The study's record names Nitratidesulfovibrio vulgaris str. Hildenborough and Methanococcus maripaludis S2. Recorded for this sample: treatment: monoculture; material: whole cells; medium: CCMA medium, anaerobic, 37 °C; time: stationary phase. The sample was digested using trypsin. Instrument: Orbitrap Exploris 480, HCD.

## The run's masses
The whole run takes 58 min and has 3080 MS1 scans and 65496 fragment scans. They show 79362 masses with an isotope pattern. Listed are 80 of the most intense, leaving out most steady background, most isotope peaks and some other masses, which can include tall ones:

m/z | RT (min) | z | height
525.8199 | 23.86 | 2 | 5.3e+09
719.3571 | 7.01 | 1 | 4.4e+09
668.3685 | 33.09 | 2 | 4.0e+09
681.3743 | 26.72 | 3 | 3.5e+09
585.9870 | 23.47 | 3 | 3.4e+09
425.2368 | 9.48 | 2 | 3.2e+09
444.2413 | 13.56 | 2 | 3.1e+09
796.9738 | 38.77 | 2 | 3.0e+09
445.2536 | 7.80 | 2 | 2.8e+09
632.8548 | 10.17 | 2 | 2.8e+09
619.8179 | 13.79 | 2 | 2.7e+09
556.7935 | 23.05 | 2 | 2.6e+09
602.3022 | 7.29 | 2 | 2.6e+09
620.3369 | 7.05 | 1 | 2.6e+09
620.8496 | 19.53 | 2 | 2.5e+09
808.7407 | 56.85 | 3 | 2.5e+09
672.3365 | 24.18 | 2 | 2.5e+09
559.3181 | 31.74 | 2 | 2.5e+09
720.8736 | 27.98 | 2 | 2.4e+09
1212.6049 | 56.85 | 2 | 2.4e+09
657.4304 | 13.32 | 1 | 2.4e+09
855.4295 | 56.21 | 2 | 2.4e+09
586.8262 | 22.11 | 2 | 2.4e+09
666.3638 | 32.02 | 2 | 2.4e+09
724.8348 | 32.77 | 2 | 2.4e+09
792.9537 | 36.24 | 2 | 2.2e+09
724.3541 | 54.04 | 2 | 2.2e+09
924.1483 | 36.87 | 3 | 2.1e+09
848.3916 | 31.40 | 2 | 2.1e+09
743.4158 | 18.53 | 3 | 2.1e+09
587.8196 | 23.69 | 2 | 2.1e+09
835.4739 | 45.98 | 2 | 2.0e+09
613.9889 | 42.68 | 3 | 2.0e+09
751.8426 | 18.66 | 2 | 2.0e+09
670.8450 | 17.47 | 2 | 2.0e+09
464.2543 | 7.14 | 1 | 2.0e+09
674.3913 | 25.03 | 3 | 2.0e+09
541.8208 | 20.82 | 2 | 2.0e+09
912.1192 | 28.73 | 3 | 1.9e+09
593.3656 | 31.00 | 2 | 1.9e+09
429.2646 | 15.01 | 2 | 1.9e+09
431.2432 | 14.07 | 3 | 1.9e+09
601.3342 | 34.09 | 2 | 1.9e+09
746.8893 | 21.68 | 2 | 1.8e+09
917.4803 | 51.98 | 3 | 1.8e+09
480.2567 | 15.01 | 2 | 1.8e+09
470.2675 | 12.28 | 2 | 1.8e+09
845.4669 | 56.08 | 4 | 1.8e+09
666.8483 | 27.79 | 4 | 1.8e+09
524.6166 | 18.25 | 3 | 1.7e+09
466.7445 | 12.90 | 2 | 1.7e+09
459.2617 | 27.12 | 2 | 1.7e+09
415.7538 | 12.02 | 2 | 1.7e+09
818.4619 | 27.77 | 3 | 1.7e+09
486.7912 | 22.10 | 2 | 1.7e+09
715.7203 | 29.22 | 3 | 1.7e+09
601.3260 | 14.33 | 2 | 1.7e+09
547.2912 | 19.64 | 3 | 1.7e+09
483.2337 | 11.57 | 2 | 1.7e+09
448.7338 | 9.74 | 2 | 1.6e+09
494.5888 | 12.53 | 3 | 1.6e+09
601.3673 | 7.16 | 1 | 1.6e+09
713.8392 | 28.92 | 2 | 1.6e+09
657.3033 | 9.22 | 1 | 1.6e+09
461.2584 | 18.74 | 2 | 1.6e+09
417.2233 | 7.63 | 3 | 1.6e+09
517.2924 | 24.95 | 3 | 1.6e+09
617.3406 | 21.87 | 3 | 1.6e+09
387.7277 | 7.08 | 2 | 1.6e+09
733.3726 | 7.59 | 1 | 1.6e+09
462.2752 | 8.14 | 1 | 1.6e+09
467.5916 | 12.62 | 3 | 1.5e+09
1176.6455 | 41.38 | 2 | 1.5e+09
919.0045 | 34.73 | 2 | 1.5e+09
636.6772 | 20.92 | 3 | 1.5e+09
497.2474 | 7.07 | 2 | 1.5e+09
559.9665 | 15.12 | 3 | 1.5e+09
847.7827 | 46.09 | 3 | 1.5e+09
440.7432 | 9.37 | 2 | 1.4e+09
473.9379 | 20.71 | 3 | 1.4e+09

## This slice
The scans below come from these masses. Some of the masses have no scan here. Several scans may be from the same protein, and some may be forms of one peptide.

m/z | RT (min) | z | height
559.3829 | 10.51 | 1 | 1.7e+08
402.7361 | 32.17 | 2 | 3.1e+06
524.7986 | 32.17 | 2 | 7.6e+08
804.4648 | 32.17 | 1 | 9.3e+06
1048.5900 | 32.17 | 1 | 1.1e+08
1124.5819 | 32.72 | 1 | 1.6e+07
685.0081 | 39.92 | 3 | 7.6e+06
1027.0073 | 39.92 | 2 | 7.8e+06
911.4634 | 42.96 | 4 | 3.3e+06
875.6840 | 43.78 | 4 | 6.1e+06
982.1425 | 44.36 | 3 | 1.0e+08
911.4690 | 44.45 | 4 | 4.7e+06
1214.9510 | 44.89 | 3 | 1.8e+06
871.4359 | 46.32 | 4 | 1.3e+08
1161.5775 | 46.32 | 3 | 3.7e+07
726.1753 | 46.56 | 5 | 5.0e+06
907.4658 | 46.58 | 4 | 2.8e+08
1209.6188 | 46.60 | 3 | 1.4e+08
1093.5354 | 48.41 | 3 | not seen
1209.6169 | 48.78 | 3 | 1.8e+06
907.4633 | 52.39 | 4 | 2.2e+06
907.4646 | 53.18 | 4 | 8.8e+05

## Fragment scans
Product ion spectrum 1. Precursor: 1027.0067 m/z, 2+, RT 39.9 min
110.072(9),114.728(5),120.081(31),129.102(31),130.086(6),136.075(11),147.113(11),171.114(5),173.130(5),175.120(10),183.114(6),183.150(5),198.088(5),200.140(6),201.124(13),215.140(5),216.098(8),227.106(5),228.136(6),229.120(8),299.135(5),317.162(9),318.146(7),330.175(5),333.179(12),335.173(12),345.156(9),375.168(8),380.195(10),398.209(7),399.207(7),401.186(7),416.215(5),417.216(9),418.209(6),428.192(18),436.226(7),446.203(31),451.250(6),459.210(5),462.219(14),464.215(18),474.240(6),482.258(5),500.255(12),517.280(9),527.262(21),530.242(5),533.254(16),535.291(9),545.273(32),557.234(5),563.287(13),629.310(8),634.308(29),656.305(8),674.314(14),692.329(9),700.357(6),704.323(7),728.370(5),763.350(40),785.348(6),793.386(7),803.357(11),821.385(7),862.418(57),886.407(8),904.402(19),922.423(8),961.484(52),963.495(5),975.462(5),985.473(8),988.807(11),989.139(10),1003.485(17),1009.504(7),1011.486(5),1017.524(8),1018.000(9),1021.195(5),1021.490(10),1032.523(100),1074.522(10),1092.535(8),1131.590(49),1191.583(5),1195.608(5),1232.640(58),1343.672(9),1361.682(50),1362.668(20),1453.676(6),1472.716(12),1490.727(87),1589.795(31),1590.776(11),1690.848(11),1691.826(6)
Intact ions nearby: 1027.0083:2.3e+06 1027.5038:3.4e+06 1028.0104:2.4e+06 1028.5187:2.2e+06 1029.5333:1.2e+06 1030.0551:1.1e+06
Call: AGSFTVEETVAVVETAEGEK (very strong)
From: A-type ATP synthase subunit A (atpA, Q6LYE7)
Ion assignments: 120.081 (imm(F)), 129.102 (y1-H2O), 130.086 (y1-NH3), 147.113 (y1), 171.114 (int VA), 173.130 (int TV-CO), 183.114 (int TV-H2O), 198.088 (b3-H2O), 201.124 (int TV), 216.098 (b3), 229.120 (int VE), 333.179 (y3), 345.156 (b4-H2O), 446.203 (b5-H2O), 459.210 (int TVEE), 462.219 (y4), 464.215 (b5), 533.254 (y5), 535.291 (a6), 545.273 (b6-H2O), 563.287 (b6), 634.308 (y6), 674.314 (b7-H2O), 692.329 (b7), 763.350 (y7), 803.357 (b8-H2O), 862.418 (y8), 904.402 (b9-H2O), 922.423 (b9), 961.484 (y9), 1003.485 (b10-H2O), 1018.000 (precursor-H2O²⁺), 1021.490 (b10), 1032.523 (y10), 1074.522 (b11-H2O), 1092.535 (b11), 1131.590 (y11), 1191.583 (b12), 1232.640 (y12), 1343.672 (y13-H2O), 1361.682 (y13), 1472.716 (y14-H2O), 1490.727 (y14), 1589.795 (y15), 1690.848 (y16)

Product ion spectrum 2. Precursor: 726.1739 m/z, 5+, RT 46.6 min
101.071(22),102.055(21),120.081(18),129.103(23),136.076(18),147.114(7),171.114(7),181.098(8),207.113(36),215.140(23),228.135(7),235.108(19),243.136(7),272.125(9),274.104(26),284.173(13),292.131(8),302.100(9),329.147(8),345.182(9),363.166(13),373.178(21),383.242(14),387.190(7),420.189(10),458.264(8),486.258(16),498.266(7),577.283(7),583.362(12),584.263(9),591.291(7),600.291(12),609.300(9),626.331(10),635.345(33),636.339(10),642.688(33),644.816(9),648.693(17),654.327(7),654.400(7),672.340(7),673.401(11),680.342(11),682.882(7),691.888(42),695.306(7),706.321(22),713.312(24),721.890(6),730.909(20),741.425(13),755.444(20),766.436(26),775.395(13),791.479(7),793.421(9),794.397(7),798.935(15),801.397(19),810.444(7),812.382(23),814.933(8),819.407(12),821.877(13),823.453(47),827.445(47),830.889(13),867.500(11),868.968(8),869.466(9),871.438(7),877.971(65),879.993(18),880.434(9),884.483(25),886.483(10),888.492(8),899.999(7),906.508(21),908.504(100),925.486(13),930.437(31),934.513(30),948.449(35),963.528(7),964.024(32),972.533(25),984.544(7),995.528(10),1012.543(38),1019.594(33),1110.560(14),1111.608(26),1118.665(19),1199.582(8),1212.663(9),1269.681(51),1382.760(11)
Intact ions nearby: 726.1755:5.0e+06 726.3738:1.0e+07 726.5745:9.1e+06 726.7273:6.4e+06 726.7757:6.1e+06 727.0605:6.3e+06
Call: EIKWDFEPTAAAGDEVITGDVIGTVQETASIVHK (very strong)
From: A-type ATP synthase subunit A (atpA, Q6LYE7)
Ion assignments: 101.071 (imm(Q)), 102.055 (a1), 120.081 (imm(F)), 129.103 (y1-H2O), 147.114 (y1), 171.114 (int IG), 215.140 (a2), 228.135 (int VQ), 243.136 (b2), 272.125 (int GDV), 274.104 (int TGD), 284.173 (y2), 302.100 (int GDE), 383.242 (y3), 387.190 (int ITGD), 498.266 (y9-NH3²⁺), 577.283 (int KWDF), 583.362 (y5), 600.291 (b10-H2O²⁺), 609.300 (b10²⁺), 626.331 (y12-H2O²⁺), 635.345 (y12²⁺), 644.816 (b11²⁺), 654.327 (b5-H2O), 654.400 (y6), 672.340 (b5), 680.342 (b12²⁺), 682.882 (y13-H2O²⁺), 691.888 (y13²⁺), 741.425 (y14²⁺), 755.444 (y7), 798.935 (y15²⁺), 801.397 (b6-H2O), 819.407 (b6), 821.877 (b15-H2O²⁺), 827.445 (y16²⁺), 830.889 (b15²⁺), 868.968 (y17-H2O²⁺), 869.466 (y17-NH3²⁺), 877.971 (y17²⁺), 884.483 (y8), 930.437 (b7-H2O), 934.513 (y18²⁺), 948.449 (b7), 995.528 (y9-NH3), 1012.543 (y9), 1111.608 (y10), 1199.582 (b10-H2O), 1212.663 (y11), 1269.681 (y12), 1382.760 (y13)

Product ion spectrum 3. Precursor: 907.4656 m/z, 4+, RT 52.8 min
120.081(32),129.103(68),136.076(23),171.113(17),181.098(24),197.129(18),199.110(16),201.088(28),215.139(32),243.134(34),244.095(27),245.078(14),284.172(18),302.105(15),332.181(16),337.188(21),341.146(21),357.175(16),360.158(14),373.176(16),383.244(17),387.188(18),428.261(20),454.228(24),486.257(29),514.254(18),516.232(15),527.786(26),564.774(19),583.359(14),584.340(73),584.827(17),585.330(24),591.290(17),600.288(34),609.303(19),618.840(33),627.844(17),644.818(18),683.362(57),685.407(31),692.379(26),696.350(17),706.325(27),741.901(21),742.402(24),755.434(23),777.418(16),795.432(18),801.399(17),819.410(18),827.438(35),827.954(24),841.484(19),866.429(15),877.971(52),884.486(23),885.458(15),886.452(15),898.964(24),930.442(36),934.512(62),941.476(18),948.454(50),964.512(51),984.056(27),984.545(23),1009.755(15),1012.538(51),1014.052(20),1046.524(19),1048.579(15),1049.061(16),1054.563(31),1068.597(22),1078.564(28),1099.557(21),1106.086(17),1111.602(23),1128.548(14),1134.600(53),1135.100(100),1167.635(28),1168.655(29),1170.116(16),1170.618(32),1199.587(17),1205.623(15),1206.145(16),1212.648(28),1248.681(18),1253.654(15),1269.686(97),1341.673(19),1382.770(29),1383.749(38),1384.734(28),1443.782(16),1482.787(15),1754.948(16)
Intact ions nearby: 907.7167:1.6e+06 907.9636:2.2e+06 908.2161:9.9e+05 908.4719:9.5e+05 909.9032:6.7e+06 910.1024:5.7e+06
The same neutral mass as scan 2, at another charge, but 6 min later. Shared peaks include scan 2's y9, y10, y11, y12, y13, y16²⁺, y17²⁺ and y18²⁺.
Call: EIKWDFEPTAAAGDEVITGDVIGTVQETASIVHK (very strong)
From: A-type ATP synthase subunit A (atpA, Q6LYE7)
Ion assignments: 120.081 (imm(F)), 129.103 (y1-H2O), 171.113 (int IG), 181.098 (int PT-H2O), 199.110 (int PT), 215.139 (a2), 243.134 (b2), 244.095 (int AGD), 245.078 (int DE), 284.172 (y2), 373.176 (int TGDV), 383.244 (y3), 387.188 (int ITGD), 514.254 (b8-H2O²⁺), 564.774 (b9-H2O²⁺), 583.359 (y5), 600.288 (b10-H2O²⁺), 609.303 (b10²⁺), 644.818 (b11²⁺), 683.362 (y13-NH3²⁺), 755.434 (y7), 801.399 (b6-H2O), 819.410 (b6), 827.438 (y16²⁺), 877.971 (y17²⁺), 884.486 (y8), 930.442 (b7-H2O), 934.512 (y18²⁺), 948.454 (b7), 984.056 (y19²⁺), 1012.538 (y9), 1048.579 (y20²⁺), 1106.086 (y21²⁺), 1111.602 (y10), 1128.548 (b9-H2O), 1134.600 (y22²⁺), 1135.100 (y22²⁺ M+1), 1170.116 (y23²⁺), 1170.618 (y23²⁺ M+1), 1199.587 (b10-H2O), 1205.623 (y24²⁺), 1212.648 (y11), 1269.686 (y12), 1341.673 (b12-H2O), 1382.770 (y13), 1754.948 (y17)

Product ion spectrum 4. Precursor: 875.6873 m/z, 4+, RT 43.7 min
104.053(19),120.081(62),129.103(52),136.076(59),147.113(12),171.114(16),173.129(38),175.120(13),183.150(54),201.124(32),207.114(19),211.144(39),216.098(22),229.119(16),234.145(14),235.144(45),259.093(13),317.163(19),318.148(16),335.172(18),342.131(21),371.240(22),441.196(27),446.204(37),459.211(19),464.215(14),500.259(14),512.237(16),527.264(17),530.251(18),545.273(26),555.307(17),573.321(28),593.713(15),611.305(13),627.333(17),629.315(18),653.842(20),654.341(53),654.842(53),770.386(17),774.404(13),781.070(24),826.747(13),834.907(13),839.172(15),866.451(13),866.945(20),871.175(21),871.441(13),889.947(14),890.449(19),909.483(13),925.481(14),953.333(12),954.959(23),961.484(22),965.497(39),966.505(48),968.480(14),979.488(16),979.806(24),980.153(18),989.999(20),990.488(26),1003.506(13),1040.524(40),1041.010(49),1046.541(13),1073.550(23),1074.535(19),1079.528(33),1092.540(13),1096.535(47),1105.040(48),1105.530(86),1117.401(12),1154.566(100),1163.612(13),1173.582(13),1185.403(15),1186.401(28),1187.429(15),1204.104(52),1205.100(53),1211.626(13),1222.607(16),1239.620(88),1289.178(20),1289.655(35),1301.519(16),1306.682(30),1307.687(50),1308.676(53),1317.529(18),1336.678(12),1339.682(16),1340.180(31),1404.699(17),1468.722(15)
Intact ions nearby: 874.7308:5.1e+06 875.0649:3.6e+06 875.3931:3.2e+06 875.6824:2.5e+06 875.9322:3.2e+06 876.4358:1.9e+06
Call: AGSFTVEETVAVVETAEGEKEIMMMQKW(+15.99)PVR via the M+1 peak (weak); or AGSFTVEETVAVVETAEGEKEIMMM(+15.99)QKWPVR via the M+1 peak (very weak); or AGSFTVEETVAVVETAEGEKEIMM(+15.99)MQKWPVR via the M+1 peak (very weak); or AGSFTVEETVAVVETAEGEKEIM(+15.99)MMQKWPVR via the M+1 peak (very weak)
From: A-type ATP synthase subunit A (atpA, Q6LYE7)
Ion assignments for the first candidate: 104.053 (imm(M)), 120.081 (imm(F)), 175.120 (y1), 216.098 (b3), 371.240 (y3), 446.204 (b5-H2O), 459.211 (int TVEE), 464.215 (b5), 545.273 (b6-H2O), 555.307 (y4-H2O), 573.321 (y4), 826.747 (y21³⁺), 871.175 (precursor-NH3⁴⁺), 889.947 (y14²⁺), 890.449 (y14²⁺ M+1), 979.488 (y25³⁺), 989.999 (y16²⁺), 1040.524 (y17²⁺), 1074.535 (y8-NH3), 1092.540 (b11), 1096.535 (y18-NH3²⁺), 1105.040 (y18²⁺), 1154.566 (y19²⁺), 1173.582 (b12-H2O), 1204.104 (y20²⁺), 1222.607 (y9), 1239.620 (y21²⁺), 1289.178 (y22²⁺), 1339.682 (y23²⁺), 1340.180 (y23²⁺ M+1), 1468.722 (y25²⁺)

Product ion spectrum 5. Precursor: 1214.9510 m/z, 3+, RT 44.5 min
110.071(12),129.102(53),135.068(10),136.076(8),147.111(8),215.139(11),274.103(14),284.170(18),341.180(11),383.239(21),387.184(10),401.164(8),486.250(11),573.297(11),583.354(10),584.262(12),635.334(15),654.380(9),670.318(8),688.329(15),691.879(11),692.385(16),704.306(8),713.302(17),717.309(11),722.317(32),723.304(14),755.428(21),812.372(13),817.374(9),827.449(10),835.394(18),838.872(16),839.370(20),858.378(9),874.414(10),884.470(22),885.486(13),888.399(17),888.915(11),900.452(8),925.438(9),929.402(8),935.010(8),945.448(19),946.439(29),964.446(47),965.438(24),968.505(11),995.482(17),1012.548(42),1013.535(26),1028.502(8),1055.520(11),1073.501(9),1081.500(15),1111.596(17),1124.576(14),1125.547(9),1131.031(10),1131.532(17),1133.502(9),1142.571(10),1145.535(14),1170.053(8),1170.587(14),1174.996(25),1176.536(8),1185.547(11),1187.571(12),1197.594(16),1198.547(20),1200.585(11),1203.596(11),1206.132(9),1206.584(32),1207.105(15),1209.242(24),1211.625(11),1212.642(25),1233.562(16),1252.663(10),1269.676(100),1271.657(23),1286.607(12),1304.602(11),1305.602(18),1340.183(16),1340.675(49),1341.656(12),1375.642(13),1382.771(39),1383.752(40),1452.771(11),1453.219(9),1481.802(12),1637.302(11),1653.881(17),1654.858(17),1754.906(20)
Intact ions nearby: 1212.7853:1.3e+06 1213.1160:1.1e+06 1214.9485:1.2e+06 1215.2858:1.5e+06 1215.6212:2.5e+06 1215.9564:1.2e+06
Against scan 3, the neutral mass is about 16.00 Da heavier. Shared peaks include scan 3's y7, y8, y9, y10, y11, y12, y13 and y16²⁺. Shifted by that mass: that scan's b6 to 835.394, b7 to 964.446.
Call: EIKW(+15.99)DFEPTAAAGDEVITGDVIGTVQETASIVHK (moderate)
From: A-type ATP synthase subunit A (atpA, Q6LYE7), if the peptide is right
Ion assignments: 110.071 (imm(H)), 129.102 (y1-H2O), 147.111 (y1), 215.139 (a2), 274.103 (int TGD), 284.170 (y2), 341.180 (int PTAA), 383.239 (y3), 387.184 (int ITGD), 401.164 (int GDEV), 573.297 (b4), 583.354 (y5), 635.334 (y12²⁺), 654.380 (y6), 670.318 (b5-H2O), 688.329 (b5), 691.879 (y13²⁺), 692.385 (y13²⁺ M+1), 755.428 (y7), 817.374 (b6-H2O), 827.449 (y16²⁺), 835.394 (b6), 838.872 (b15²⁺), 839.370 (b15²⁺ M+1), 884.470 (y8), 888.399 (b16²⁺), 946.439 (b7-H2O), 964.446 (b7), 995.482 (b18²⁺), 1012.548 (y9), 1081.500 (b20²⁺), 1111.596 (y10), 1131.031 (b21²⁺), 1131.532 (b21²⁺ M+1), 1145.535 (b9-NH3), 1187.571 (b22²⁺), 1207.105 (b23-H2O²⁺), 1209.242 (precursor-NH3³⁺), 1212.642 (y11), 1233.562 (b10), 1252.663 (y12-NH3), 1269.676 (y12), 1286.607 (b11-H2O), 1304.602 (b11), 1340.183 (y27²⁺), 1340.675 (y27²⁺ M+1), 1375.642 (b12), 1382.771 (y13), 1481.802 (y14), 1653.881 (y16), 1754.906 (y17)

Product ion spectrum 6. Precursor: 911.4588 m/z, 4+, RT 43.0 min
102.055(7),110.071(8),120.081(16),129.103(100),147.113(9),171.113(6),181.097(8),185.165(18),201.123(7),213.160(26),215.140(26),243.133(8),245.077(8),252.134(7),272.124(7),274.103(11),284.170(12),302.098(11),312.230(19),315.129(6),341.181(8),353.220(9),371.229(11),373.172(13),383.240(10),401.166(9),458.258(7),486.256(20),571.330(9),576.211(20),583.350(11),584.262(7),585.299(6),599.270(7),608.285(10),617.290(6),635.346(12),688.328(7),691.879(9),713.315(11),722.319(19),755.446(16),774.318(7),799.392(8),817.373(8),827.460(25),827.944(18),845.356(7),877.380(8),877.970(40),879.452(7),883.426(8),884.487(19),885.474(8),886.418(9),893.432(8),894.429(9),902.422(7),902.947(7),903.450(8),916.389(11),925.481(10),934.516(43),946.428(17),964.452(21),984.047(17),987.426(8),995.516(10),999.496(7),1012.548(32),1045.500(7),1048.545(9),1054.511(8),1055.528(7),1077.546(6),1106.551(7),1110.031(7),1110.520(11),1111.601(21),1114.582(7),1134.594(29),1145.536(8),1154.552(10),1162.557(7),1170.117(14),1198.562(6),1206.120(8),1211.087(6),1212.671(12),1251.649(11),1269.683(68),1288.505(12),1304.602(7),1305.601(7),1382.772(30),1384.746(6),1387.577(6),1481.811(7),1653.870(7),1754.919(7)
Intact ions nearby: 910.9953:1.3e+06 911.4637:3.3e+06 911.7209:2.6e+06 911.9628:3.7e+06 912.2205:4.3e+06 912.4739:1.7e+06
Compared with scan 3, this peptide measures about 15.97 Da heavier. Recurring here: that scan's y12, y13, y17, y17²⁺, y18²⁺, y19²⁺, y22²⁺ and y23²⁺. Shifted by that mass, divided by the ion's charge: scan 3's b10²⁺ to 617.290.
Call: EIKW(+15.99)DFEPTAAAGDEVITGDVIGTVQETASIVHK (moderate)
From: A-type ATP synthase subunit A (atpA, Q6LYE7), if the peptide is right
Ion assignments: 102.055 (a1), 110.071 (imm(H)), 120.081 (imm(F)), 129.103 (y1-H2O), 147.113 (y1), 171.113 (int IG), 185.165 (int VI-CO), 201.123 (int TV), 213.160 (int VI), 215.140 (a2), 243.133 (b2), 245.077 (int DE), 272.124 (int GDV), 274.103 (int TGD), 284.170 (y2), 302.098 (int GDE), 315.129 (int AAGD), 341.181 (int PTAA), 353.220 (b3-H2O), 371.229 (b3), 373.172 (int TGDV), 383.240 (y3), 401.166 (int GDEV), 583.350 (y5), 608.285 (b10-H2O²⁺), 617.290 (b10²⁺), 635.346 (y12²⁺), 688.328 (b5), 691.879 (y13²⁺), 755.446 (y7), 817.373 (b6-H2O), 827.460 (y16²⁺), 877.970 (y17²⁺), 884.487 (y8), 934.516 (y18²⁺), 946.428 (b7-H2O), 964.452 (b7), 984.047 (y19²⁺), 995.516 (y9-NH3), 1012.548 (y9), 1048.545 (y20²⁺), 1111.601 (y10), 1134.594 (y22²⁺), 1145.536 (b9-NH3), 1162.557 (b9), 1170.117 (y23²⁺), 1212.671 (y11), 1251.649 (y12-H2O), 1269.683 (y12), 1304.602 (b11), 1305.601 (b11 M+1), 1382.772 (y13), 1481.811 (y14), 1653.870 (y16), 1754.919 (y17)

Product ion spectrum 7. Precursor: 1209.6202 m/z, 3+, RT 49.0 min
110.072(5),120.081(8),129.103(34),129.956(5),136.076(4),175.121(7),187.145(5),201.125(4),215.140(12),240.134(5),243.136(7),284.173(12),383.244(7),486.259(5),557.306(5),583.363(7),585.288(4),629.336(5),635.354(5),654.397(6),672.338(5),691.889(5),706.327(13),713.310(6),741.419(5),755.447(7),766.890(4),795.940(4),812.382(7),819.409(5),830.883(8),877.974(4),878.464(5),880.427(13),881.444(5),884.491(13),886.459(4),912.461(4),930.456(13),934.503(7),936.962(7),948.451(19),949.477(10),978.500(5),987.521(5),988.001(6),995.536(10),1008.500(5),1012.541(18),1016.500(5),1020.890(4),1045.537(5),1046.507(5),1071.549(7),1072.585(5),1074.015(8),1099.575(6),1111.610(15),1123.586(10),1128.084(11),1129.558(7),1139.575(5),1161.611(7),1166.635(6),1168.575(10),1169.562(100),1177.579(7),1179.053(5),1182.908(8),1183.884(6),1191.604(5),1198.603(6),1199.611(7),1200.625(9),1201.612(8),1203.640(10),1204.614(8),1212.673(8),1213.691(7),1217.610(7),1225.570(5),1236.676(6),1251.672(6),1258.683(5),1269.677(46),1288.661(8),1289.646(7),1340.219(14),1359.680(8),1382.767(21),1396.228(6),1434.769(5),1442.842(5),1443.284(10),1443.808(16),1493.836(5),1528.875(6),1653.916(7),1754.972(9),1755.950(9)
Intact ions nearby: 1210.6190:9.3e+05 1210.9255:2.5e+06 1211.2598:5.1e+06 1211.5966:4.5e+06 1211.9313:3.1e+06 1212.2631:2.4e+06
The same neutral mass as scan 3, in a different charge state, but 4 min earlier. Recurring here: scan 3's y9, y10, y11, y12, y13, y17, y17²⁺ and y18²⁺.
Call: EIKWDFEPTAAAGDEVITGDVIGTVQETASIVHK (very strong)
From: A-type ATP synthase subunit A (atpA, Q6LYE7)
Ion assignments: 110.072 (imm(H)), 120.081 (imm(F)), 129.103 (y1-H2O), 215.140 (a2), 243.136 (b2), 284.173 (y2), 383.244 (y3), 557.306 (b4), 583.363 (y5), 635.354 (y12²⁺), 654.397 (y6), 672.338 (b5), 691.889 (y13²⁺), 741.419 (y14²⁺), 755.447 (y7), 819.409 (b6), 830.883 (b15²⁺), 877.974 (y17²⁺), 880.427 (b16²⁺), 884.491 (y8), 930.456 (b7-H2O), 934.503 (y18²⁺), 936.962 (b17²⁺), 948.451 (b7), 995.536 (y9-NH3), 1012.541 (y9), 1111.610 (y10), 1161.611 (y23-NH3²⁺), 1203.640 (precursor-H2O³⁺), 1212.673 (y11), 1217.610 (b10), 1251.672 (y12-H2O), 1269.677 (y12), 1340.219 (y27²⁺), 1359.680 (b12), 1382.767 (y13), 1396.228 (y28-NH3²⁺), 1653.916 (y16), 1754.972 (y17)

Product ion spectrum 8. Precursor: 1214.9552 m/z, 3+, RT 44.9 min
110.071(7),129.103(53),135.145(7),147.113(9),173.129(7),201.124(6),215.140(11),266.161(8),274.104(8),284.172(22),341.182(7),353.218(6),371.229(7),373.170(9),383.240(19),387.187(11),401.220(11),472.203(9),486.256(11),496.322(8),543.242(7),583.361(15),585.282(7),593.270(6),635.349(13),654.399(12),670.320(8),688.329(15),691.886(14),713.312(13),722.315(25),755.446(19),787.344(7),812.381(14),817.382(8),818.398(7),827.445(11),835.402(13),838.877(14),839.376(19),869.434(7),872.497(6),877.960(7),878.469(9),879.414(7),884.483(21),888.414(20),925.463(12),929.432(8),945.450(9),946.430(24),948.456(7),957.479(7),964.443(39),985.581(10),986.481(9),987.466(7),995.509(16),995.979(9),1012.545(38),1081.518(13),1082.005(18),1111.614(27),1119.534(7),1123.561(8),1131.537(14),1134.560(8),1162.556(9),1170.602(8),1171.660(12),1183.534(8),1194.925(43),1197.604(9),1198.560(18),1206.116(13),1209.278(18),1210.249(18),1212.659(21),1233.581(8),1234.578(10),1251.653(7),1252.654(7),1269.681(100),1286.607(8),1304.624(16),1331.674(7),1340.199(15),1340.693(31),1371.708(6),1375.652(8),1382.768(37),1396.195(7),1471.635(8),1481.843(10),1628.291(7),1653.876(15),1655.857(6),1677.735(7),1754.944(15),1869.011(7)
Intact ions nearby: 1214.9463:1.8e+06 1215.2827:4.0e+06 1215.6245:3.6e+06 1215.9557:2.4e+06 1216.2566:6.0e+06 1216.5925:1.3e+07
Compared with scan 7, this peptide measures about 16.01 Da heavier. The peaks in common include scan 7's y11, y12, y12²⁺, y13, y13²⁺, y17, y17²⁺ and y27²⁺. Moved by the same mass, divided by the ion's charge: that scan's b5 to 688.329, b6 to 835.402, b7 to 964.443, b15²⁺ to 838.877, b16²⁺ to 888.414.
Call: EIKW(+15.99)DFEPTAAAGDEVITGDVIGTVQETASIVHK (moderate)
From: A-type ATP synthase subunit A (atpA, Q6LYE7), if the peptide is right
Ion assignments: 110.071 (imm(H)), 129.103 (y1-H2O), 147.113 (y1), 173.129 (int TV-CO), 201.124 (int TV), 215.140 (a2), 266.161 (y2-H2O), 274.104 (int TGD), 284.172 (y2), 341.182 (int PTAA), 353.218 (b3-H2O), 371.229 (b3), 373.170 (int TGDV), 383.240 (y3), 387.187 (int ITGD), 496.322 (y4), 583.361 (y5), 593.270 (int KW(+15.99)DF), 635.349 (y12²⁺), 654.399 (y6), 670.320 (b5-H2O), 688.329 (b5), 691.886 (y13²⁺), 755.446 (y7), 817.382 (b6-H2O), 827.445 (y16²⁺), 835.402 (b6), 838.877 (b15²⁺), 839.376 (b15²⁺ M+1), 877.960 (y17²⁺), 878.469 (y17²⁺ M+1), 879.414 (b16-H2O²⁺), 884.483 (y8), 888.414 (b16²⁺), 946.430 (b7-H2O), 964.443 (b7), 986.481 (b18-H2O²⁺), 995.509 (y9-NH3), 1012.545 (y9), 1081.518 (b20²⁺), 1111.614 (y10), 1162.556 (b9), 1209.278 (precursor-NH3³⁺), 1212.659 (y11), 1233.581 (b10), 1234.578 (b10 M+1), 1251.653 (y12-H2O), 1252.654 (y12-NH3), 1269.681 (y12), 1286.607 (b11-H2O), 1304.624 (b11), 1331.674 (y27-NH3²⁺), 1340.199 (y27²⁺), 1340.693 (y27²⁺ M+1), 1375.652 (b12), 1382.768 (y13), 1396.195 (y28-NH3²⁺), 1481.843 (y14), 1628.291 (y31-NH3²⁺), 1653.876 (y16), 1754.944 (y17)

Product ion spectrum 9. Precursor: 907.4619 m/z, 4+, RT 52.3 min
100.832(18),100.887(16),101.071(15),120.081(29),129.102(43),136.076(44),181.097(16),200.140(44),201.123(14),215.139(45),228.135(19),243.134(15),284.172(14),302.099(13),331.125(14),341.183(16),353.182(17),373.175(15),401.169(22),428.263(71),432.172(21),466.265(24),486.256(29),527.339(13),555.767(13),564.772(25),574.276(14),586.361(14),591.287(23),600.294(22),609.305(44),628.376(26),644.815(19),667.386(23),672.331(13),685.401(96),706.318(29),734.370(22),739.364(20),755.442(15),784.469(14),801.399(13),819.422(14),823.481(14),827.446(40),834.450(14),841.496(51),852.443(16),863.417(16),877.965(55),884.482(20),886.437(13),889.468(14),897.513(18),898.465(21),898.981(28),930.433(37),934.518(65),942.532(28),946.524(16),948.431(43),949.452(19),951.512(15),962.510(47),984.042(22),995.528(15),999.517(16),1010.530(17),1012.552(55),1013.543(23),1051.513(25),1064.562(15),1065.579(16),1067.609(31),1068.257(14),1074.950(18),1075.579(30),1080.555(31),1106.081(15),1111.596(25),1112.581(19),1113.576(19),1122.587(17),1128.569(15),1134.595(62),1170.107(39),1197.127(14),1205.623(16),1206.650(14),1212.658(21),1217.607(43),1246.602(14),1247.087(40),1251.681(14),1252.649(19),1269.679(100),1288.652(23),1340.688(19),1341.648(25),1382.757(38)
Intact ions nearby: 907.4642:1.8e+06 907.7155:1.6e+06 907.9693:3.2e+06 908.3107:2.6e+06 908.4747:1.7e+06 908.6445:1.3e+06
The same neutral mass as scan 2, at another charge, but 6 min later. Recurring here: scan 2's y9, y10, y11, y12, y13, y16²⁺, y17²⁺ and y18²⁺.
Call: EIKWDFEPTAAAGDEVITGDVIGTVQETASIVHK (very strong)
From: A-type ATP synthase subunit A (atpA, Q6LYE7)
Ion assignments: 101.071 (imm(Q)), 120.081 (imm(F)), 129.102 (y1-H2O), 200.140 (int VQ-CO), 201.123 (int TV), 215.139 (a2), 228.135 (int VQ), 243.134 (b2), 284.172 (y2), 302.099 (int GDE), 341.183 (int PTAA), 373.175 (int TGDV), 401.169 (int GDEV), 428.263 (int IKW), 564.772 (b9-H2O²⁺), 600.294 (b10-H2O²⁺), 609.305 (b10²⁺), 644.815 (b11²⁺), 672.331 (b5), 755.442 (y7), 801.399 (b6-H2O), 827.446 (y16²⁺), 877.965 (y17²⁺), 884.482 (y8), 930.433 (b7-H2O), 934.518 (y18²⁺), 984.042 (y19²⁺), 995.528 (y9-NH3), 1012.552 (y9), 1106.081 (y21²⁺), 1111.596 (y10), 1134.595 (y22²⁺), 1170.107 (y23²⁺), 1197.127 (y24-NH3²⁺), 1205.623 (y24²⁺), 1212.658 (y11), 1251.681 (y12-H2O), 1252.649 (y12-NH3), 1269.679 (y12), 1341.648 (b12-H2O), 1382.757 (y13)

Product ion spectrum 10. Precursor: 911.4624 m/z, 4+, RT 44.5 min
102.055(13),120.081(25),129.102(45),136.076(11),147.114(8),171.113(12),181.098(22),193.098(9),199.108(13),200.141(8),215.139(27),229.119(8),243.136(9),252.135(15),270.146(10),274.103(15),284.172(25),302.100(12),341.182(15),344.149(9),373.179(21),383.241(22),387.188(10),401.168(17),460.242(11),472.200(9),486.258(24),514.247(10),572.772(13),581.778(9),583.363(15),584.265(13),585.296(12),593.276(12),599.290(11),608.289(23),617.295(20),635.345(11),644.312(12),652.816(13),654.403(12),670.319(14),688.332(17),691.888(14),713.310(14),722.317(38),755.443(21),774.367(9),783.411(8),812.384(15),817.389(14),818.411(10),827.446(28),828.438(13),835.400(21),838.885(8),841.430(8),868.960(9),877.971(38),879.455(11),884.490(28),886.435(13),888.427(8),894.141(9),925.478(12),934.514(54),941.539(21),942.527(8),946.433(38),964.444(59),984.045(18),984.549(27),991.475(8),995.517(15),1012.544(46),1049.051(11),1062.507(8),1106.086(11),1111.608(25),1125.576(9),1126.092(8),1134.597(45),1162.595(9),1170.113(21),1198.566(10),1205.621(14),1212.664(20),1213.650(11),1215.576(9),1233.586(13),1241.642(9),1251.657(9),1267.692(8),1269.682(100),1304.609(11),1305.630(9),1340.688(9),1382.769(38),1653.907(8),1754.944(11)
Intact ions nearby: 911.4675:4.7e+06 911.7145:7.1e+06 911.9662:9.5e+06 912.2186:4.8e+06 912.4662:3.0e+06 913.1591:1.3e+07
Compared with scan 7, this peptide measures about 15.98 Da heavier. Shared peaks include that scan's y12, y12²⁺, y13, y13²⁺, y16, y17, y17²⁺ and y18²⁺. Shifted by that mass, divided by the ion's charge: that scan's b5 to 688.332, b6 to 835.400, b7 to 964.444, b10 to 1233.586, b15²⁺ to 838.885.
Call: EIKW(+15.99)DFEPTAAAGDEVITGDVIGTVQETASIVHK (moderate)
From: A-type ATP synthase subunit A (atpA, Q6LYE7), if the peptide is right
Ion assignments: 102.055 (a1), 120.081 (imm(F)), 129.102 (y1-H2O), 147.114 (y1), 171.113 (int IG), 181.098 (int PT-H2O), 199.108 (int PT), 215.139 (a2), 229.119 (int EV), 243.136 (b2), 252.135 (int PTA-H2O), 270.146 (int PTA), 274.103 (int TGD), 284.172 (y2), 302.100 (int GDE), 341.182 (int PTAA), 344.149 (int DEV), 383.241 (y3), 387.188 (int ITGD), 401.168 (int GDEV), 572.772 (b9-H2O²⁺), 581.778 (b9²⁺), 583.363 (y5), 593.276 (int KW(+15.99)DF), 608.289 (b10-H2O²⁺), 617.295 (b10²⁺), 635.345 (y12²⁺), 652.816 (b11²⁺), 654.403 (y6), 670.319 (b5-H2O), 688.332 (b5), 691.888 (y13²⁺), 755.443 (y7), 774.367 (b14²⁺), 817.389 (b6-H2O), 827.446 (y16²⁺), 835.400 (b6), 838.885 (b15²⁺), 868.960 (y17-H2O²⁺), 877.971 (y17²⁺), 884.490 (y8), 888.427 (b16²⁺), 934.514 (y18²⁺), 946.433 (b7-H2O), 964.444 (b7), 984.045 (y19²⁺), 984.549 (y19²⁺ M+1), 995.517 (y9-NH3), 1012.544 (y9), 1106.086 (y21²⁺), 1111.608 (y10), 1125.576 (y22-H2O²⁺), 1126.092 (y22-NH3²⁺), 1134.597 (y22²⁺), 1170.113 (y23²⁺), 1205.621 (y24²⁺), 1212.664 (y11), 1215.576 (b10-H2O), 1233.586 (b10), 1251.657 (y12-H2O), 1269.682 (y12), 1304.609 (b11), 1382.769 (y13), 1653.907 (y16), 1754.944 (y17)

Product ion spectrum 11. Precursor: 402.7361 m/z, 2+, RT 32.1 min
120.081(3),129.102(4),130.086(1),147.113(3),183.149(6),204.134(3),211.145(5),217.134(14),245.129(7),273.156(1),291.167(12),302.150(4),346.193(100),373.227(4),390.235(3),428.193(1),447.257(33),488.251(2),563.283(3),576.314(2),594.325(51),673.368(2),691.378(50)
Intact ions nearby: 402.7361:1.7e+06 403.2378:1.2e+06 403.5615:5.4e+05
Call: IPFGVSGK (very strong)
From: A-type ATP synthase subunit A (atpA, Q6LYE7)
Ion assignments: 120.081 (imm(F)), 129.102 (y1-H2O), 130.086 (y1-NH3), 147.113 (y1), 183.149 (a2), 204.134 (y2), 211.145 (b2), 217.134 (int PF-CO), 245.129 (int PF), 273.156 (y3-H2O), 291.167 (y3), 302.150 (int PFG), 346.193 (y7²⁺), 390.235 (y4), 447.257 (y5), 488.251 (int PFGVS), 576.314 (y6-H2O), 594.325 (y6), 673.368 (y7-H2O), 691.378 (y7)

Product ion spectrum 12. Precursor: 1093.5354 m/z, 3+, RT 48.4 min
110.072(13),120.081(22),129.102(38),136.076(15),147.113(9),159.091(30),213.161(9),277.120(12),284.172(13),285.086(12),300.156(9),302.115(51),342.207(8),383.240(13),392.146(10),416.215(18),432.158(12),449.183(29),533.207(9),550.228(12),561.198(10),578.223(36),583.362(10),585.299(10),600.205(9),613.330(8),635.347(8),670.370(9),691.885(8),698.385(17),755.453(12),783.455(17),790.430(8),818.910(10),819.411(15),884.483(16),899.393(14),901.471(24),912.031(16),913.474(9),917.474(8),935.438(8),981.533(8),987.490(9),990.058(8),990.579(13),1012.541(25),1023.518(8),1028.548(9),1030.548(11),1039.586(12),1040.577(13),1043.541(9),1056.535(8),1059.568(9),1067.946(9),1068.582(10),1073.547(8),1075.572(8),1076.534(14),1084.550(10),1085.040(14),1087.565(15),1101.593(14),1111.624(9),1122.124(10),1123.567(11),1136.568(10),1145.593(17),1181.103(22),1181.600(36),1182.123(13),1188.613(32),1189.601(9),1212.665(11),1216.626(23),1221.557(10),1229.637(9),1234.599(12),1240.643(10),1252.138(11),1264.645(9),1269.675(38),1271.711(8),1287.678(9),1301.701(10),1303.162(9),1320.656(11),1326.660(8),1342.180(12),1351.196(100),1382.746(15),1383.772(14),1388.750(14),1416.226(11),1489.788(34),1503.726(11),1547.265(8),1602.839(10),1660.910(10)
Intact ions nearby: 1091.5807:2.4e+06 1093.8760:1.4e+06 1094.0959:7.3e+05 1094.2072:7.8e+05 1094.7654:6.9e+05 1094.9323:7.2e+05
Relative to scan 9, the neutral mass is about 348.23 Da lighter. The peaks in common include that scan's y2, y7, y8, y9, y11, y12 and y13.
Call: WDFEPTAAAGDEVITGDVIGTVQETASIVHK, carrying a sodium ion in place of a proton (+21.982 Da) at an undetermined site (strong)
From: A-type ATP synthase subunit A (atpA, Q6LYE7)
Ion assignments: 110.072 (imm(H)), 120.081 (imm(F)), 129.102 (y1-H2O), 147.113 (y1), 159.091 (imm(W)), 284.172 (y2), 302.115 (b2), 383.240 (y3), 392.146 (int DFE), 449.183 (b3), 550.228 (a4), 578.223 (b4), 583.362 (y5), 635.347 (y12²⁺), 691.885 (y13²⁺), 755.453 (y7), 790.430 (y15-NH3²⁺), 884.483 (y8), 1012.541 (y9), 1059.568 (y20²⁺), 1111.624 (y10), 1136.568 (y22-H2O²⁺), 1145.593 (y22²⁺), 1181.103 (y23²⁺), 1181.600 (y23²⁺ M+1), 1212.665 (y11), 1216.626 (y24²⁺), 1252.138 (y25²⁺), 1269.675 (y12), 1342.180 (y27-H2O²⁺), 1351.196 (y27²⁺), 1382.746 (y13)

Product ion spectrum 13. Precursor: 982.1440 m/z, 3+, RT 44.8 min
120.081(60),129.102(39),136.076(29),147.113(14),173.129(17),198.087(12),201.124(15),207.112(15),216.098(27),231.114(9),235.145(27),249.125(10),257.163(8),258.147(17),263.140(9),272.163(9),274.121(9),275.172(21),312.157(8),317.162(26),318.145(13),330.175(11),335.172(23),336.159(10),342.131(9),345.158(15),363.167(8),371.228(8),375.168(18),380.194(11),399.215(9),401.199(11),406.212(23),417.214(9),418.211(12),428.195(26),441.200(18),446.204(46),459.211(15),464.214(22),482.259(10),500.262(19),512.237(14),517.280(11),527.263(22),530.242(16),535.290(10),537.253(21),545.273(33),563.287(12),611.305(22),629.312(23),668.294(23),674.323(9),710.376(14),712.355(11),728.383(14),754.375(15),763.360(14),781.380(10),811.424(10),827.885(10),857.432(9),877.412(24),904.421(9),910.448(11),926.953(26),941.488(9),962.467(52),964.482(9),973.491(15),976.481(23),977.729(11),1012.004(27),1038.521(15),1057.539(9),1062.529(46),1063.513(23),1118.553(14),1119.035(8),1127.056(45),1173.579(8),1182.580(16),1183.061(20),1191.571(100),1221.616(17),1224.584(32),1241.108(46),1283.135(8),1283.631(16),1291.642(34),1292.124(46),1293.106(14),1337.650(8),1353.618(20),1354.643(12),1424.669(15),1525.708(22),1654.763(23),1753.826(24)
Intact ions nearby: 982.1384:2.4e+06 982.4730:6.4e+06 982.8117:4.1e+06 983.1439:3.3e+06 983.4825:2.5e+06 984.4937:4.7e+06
Relative to scan 1, this peptide measures about 891.41 Da heavier. Shared peaks include that scan's b3, b5, b6 and y1. Shifted by that mass: that scan's y3 to 1224.584 (y10 here), y4 to 1353.618 (y11 here), y5 to 1424.669 (y12 here), y6 to 1525.708 (y13 here), y7 to 1654.763 (y14 here).
Call: AGSFTVEETVAVVETAEGEKEIMMMQK (very strong)
From: A-type ATP synthase subunit A (atpA, Q6LYE7)
Ion assignments: 120.081 (imm(F)), 129.102 (y1-H2O), 147.113 (y1), 173.129 (int TV-CO), 198.087 (b3-H2O), 201.124 (int TV), 216.098 (b3), 231.114 (int FT-H2O), 249.125 (int FT), 257.163 (y2-H2O), 258.147 (y2-NH3), 272.163 (int TVA), 275.172 (y2), 318.145 (int SFT-H2O), 335.172 (a4), 336.159 (int SFT), 345.158 (b4-H2O), 363.167 (b4), 371.228 (int KEI), 406.212 (y3), 446.204 (b5-H2O), 459.211 (int TVEE), 464.214 (b5), 535.290 (a6), 537.253 (y4), 545.273 (b6-H2O), 563.287 (b6), 668.294 (y5), 674.323 (b7-H2O), 763.360 (y13²⁺), 781.380 (y6), 827.885 (y14²⁺), 877.412 (y15²⁺), 904.421 (b9-H2O), 910.448 (y24³⁺), 926.953 (y16²⁺), 962.467 (y17²⁺), 976.481 (precursor-NH3³⁺), 1012.004 (y18²⁺), 1038.521 (y8), 1062.529 (y19²⁺), 1127.056 (y20²⁺), 1173.579 (b12-H2O), 1182.580 (y21-H2O²⁺), 1183.061 (y21-NH3²⁺), 1224.584 (y10), 1241.108 (y22²⁺), 1283.135 (y23-NH3²⁺), 1283.631 (y23-NH3²⁺ M+1), 1291.642 (y23²⁺), 1353.618 (y11), 1424.669 (y12), 1525.708 (y13), 1654.763 (y14), 1753.826 (y15)

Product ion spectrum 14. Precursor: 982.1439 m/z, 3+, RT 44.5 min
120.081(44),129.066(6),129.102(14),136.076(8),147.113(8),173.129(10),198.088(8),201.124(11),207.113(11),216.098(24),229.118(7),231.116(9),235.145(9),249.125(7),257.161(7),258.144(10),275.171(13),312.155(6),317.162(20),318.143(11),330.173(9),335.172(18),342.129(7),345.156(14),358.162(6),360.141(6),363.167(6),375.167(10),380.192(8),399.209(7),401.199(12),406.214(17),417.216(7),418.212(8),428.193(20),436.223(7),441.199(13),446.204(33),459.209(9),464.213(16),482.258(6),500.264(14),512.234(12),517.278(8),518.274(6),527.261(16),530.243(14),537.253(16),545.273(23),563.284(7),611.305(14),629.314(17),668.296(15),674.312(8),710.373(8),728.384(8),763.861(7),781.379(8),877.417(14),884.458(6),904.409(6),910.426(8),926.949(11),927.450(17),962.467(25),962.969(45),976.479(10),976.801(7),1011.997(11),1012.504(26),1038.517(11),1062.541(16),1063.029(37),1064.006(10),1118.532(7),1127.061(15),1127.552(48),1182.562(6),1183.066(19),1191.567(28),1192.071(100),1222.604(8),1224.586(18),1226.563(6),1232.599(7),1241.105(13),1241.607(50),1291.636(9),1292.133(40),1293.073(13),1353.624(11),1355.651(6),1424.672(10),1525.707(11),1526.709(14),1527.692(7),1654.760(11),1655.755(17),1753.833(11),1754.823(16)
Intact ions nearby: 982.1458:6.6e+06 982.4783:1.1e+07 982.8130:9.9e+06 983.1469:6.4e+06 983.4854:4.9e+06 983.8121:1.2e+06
Same precursor as scan 13 and at about the same time. Recurring here: that scan's y15²⁺, y16²⁺, y17²⁺, y18²⁺, y19²⁺, y20²⁺, y22²⁺ and y23²⁺.
Call: AGSFTVEETVAVVETAEGEKEIMMMQK (very strong)
From: A-type ATP synthase subunit A (atpA, Q6LYE7)
Ion assignments: 120.081 (imm(F)), 129.066 (b2), 129.102 (y1-H2O), 147.113 (y1), 198.088 (b3-H2O), 216.098 (b3), 257.161 (y2-H2O), 258.144 (y2-NH3), 275.171 (y2), 335.172 (a4), 342.129 (int EET-H2O), 345.156 (b4-H2O), 358.162 (int VEE), 360.141 (int EET), 363.167 (b4), 406.214 (y3), 436.223 (a5), 446.204 (b5-H2O), 459.209 (int TVEE), 464.213 (b5), 537.253 (y4), 545.273 (b6-H2O), 563.284 (b6), 668.296 (y5), 674.312 (b7-H2O), 781.379 (y6), 877.417 (y15²⁺), 904.409 (b9-H2O), 910.426 (y7), 926.949 (y16²⁺), 927.450 (y16²⁺ M+1), 962.467 (y17²⁺), 962.969 (y17²⁺ M+1), 976.479 (precursor-NH3³⁺), 1011.997 (y18²⁺), 1012.504 (y18²⁺ M+1), 1038.517 (y8), 1062.541 (y19²⁺), 1118.532 (y20-NH3²⁺), 1127.061 (y20²⁺), 1182.562 (y21-H2O²⁺), 1183.066 (y21-NH3²⁺), 1224.586 (y10), 1232.599 (y22-NH3²⁺), 1241.105 (y22²⁺), 1291.636 (y23²⁺), 1353.624 (y11), 1424.672 (y12), 1525.707 (y13), 1526.709 (y13 M+1), 1654.760 (y14), 1655.755 (y14 M+1), 1753.833 (y15), 1754.823 (y15 M+1)

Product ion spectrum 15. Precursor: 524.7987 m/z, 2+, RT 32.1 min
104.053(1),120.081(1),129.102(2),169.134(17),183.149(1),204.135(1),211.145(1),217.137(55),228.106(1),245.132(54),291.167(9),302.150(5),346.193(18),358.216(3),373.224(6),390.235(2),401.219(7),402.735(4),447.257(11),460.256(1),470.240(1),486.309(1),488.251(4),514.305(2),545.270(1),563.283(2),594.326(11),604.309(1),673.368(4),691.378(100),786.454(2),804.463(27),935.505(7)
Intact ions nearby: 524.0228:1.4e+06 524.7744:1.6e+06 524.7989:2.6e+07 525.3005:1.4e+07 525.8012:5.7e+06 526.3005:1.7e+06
Against scan 11, the neutral mass is about 244.13 Da heavier. The two peak together, so the shorter may have broken off the longer in the ion source. The peaks in common include that scan's y2, y3, y4, y5, y6, y7 and y7²⁺.
Call: IMIPFGVSGK (very strong)
From: A-type ATP synthase subunit A (atpA, Q6LYE7)
Ion assignments: 104.053 (imm(M)), 120.081 (imm(F)), 129.102 (y1-H2O), 183.149 (int IP-CO), 204.135 (y2), 211.145 (int IP), 217.137 (a2), 245.132 (b2), 291.167 (y3), 302.150 (int PFG), 346.193 (y7²⁺), 358.216 (b3), 390.235 (y4), 401.219 (int PFGV), 402.735 (y8²⁺), 447.257 (y5), 488.251 (int PFGVS), 545.270 (int PFGVSG), 594.326 (y6), 673.368 (y7-H2O), 691.378 (y7), 786.454 (y8-H2O), 804.463 (y8), 935.505 (y9)

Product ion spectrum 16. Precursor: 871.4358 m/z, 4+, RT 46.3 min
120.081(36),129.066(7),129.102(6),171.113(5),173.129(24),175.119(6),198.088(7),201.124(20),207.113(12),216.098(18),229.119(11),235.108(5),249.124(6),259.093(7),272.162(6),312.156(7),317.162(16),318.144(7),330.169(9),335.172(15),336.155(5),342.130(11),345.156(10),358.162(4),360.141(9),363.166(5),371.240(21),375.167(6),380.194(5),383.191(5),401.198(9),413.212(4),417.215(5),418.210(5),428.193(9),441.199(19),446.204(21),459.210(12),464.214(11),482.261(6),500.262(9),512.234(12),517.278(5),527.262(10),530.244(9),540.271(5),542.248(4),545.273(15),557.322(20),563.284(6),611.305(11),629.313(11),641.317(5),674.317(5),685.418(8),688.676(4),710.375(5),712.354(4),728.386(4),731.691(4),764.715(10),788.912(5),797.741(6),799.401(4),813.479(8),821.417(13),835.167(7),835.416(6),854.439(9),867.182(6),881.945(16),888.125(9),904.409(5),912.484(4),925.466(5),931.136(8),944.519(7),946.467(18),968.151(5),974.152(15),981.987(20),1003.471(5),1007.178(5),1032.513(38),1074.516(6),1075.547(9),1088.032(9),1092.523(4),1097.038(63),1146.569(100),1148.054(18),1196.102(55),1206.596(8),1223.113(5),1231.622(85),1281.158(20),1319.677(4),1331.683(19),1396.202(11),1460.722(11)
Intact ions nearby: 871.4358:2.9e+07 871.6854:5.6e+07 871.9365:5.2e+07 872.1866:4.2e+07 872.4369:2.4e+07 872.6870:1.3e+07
Compared with scan 13, this peptide measures about 538.30 Da heavier. Shared peaks include that scan's b3, b4, b5 and b6. Moved by the same mass: that scan's y1 to 685.418 (y5 here), y2 to 813.479 (y6 here), y3 to 944.519 (y7 here), y4 to 1075.547 (y8 here), y5 to 1206.596 (y9 here).
Call: AGSFTVEETVAVVETAEGEKEIMMMQKWPVR (very strong)
From: A-type ATP synthase subunit A (atpA, Q6LYE7)
Ion assignments: 120.081 (imm(F)), 129.066 (b2), 171.113 (int VA), 173.129 (int TV-CO), 175.119 (y1), 198.088 (b3-H2O), 201.124 (int TV), 207.113 (int SF-CO), 216.098 (b3), 229.119 (int VE), 235.108 (int SF), 249.124 (int FT), 259.093 (int EE), 272.162 (int TVA), 312.156 (int TVE-H2O), 318.144 (int SFT-H2O), 330.169 (int TVE), 335.172 (a4), 336.155 (int SFT), 342.130 (int EET-H2O), 345.156 (b4-H2O), 358.162 (int VEE), 360.141 (int EET), 363.166 (b4), 371.240 (y3), 446.204 (b5-H2O), 459.210 (int TVEE), 464.214 (b5), 545.273 (b6-H2O), 557.322 (y4), 563.284 (b6), 674.317 (b7-H2O), 685.418 (y5), 688.676 (y17³⁺), 731.691 (y18³⁺), 764.715 (y19³⁺), 788.912 (y12²⁺), 797.741 (y20³⁺), 813.479 (y6), 821.417 (y21³⁺), 854.439 (y22³⁺), 867.182 (precursor-NH3⁴⁺), 881.945 (y14²⁺), 888.125 (y23³⁺), 904.409 (b9-H2O), 931.136 (y24³⁺), 944.519 (y7), 946.467 (y15²⁺), 974.152 (y25³⁺), 981.987 (y16²⁺), 1003.471 (b10-H2O), 1007.178 (y26³⁺), 1032.513 (y17²⁺), 1074.516 (b11-H2O), 1075.547 (y8), 1088.032 (y18-H2O²⁺), 1092.523 (b11), 1097.038 (y18²⁺), 1146.569 (y19²⁺), 1196.102 (y20²⁺), 1206.596 (y9), 1223.113 (y21-NH3²⁺), 1231.622 (y21²⁺), 1281.158 (y22²⁺), 1319.677 (y10), 1331.683 (y23²⁺), 1396.202 (y24²⁺), 1460.722 (y25²⁺)

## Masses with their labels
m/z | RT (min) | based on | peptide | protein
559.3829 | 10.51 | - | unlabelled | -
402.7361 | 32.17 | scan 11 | IPFGVSGK | atpA
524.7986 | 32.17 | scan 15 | IMIPFGVSGK | atpA
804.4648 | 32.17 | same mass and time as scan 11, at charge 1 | IPFGVSGK | atpA
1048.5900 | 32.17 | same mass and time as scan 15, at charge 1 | IMIPFGVSGK | atpA
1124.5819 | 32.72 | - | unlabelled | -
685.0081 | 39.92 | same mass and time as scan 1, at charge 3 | AGSFTVEETVAVVETAEGEK | atpA
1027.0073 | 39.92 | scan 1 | AGSFTVEETVAVVETAEGEK | atpA
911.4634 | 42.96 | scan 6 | EIKW(+15.99)DFEPTAAAGDEVITGDVIGTVQETASIVHK (uncertain) | atpA, if the peptide is right
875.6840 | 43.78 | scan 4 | AGSFTVEETVAVVETAEGEKEIMMMQKW(+15.99)PVR via the M+1 peak (site uncertain) | atpA
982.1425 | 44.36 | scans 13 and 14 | AGSFTVEETVAVVETAEGEKEIMMMQK | atpA
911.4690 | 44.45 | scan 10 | EIKW(+15.99)DFEPTAAAGDEVITGDVIGTVQETASIVHK (uncertain) | atpA, if the peptide is right
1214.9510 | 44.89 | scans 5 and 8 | EIKW(+15.99)DFEPTAAAGDEVITGDVIGTVQETASIVHK (uncertain) | atpA, if the peptide is right
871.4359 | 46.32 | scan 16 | AGSFTVEETVAVVETAEGEKEIMMMQKWPVR | atpA
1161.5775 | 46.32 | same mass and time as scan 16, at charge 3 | AGSFTVEETVAVVETAEGEKEIMMMQKWPVR | atpA
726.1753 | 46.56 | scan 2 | EIKWDFEPTAAAGDEVITGDVIGTVQETASIVHK | atpA
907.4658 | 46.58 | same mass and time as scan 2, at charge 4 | EIKWDFEPTAAAGDEVITGDVIGTVQETASIVHK | atpA
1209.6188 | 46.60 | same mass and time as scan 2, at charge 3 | EIKWDFEPTAAAGDEVITGDVIGTVQETASIVHK | atpA
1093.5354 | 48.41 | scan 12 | WDFEPTAAAGDEVITGDVIGTVQETASIVHK + a sodium ion in place of a proton (+21.982 Da) (site open) | atpA
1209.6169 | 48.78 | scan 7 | EIKWDFEPTAAAGDEVITGDVIGTVQETASIVHK | atpA
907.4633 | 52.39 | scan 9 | EIKWDFEPTAAAGDEVITGDVIGTVQETASIVHK | atpA
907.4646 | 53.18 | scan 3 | EIKWDFEPTAAAGDEVITGDVIGTVQETASIVHK | atpA

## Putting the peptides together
- Scans 1, 2, 3, 4, 7, 9, 11, 12, 13, 14, 15 and 16: 7 peptides of A-type ATP synthase subunit A (atpA, Q6LYE7). These scans cover residues 115-158 and 164-194 of its 586 residues. Scans 5, 6, 8 and 10 may belong here too.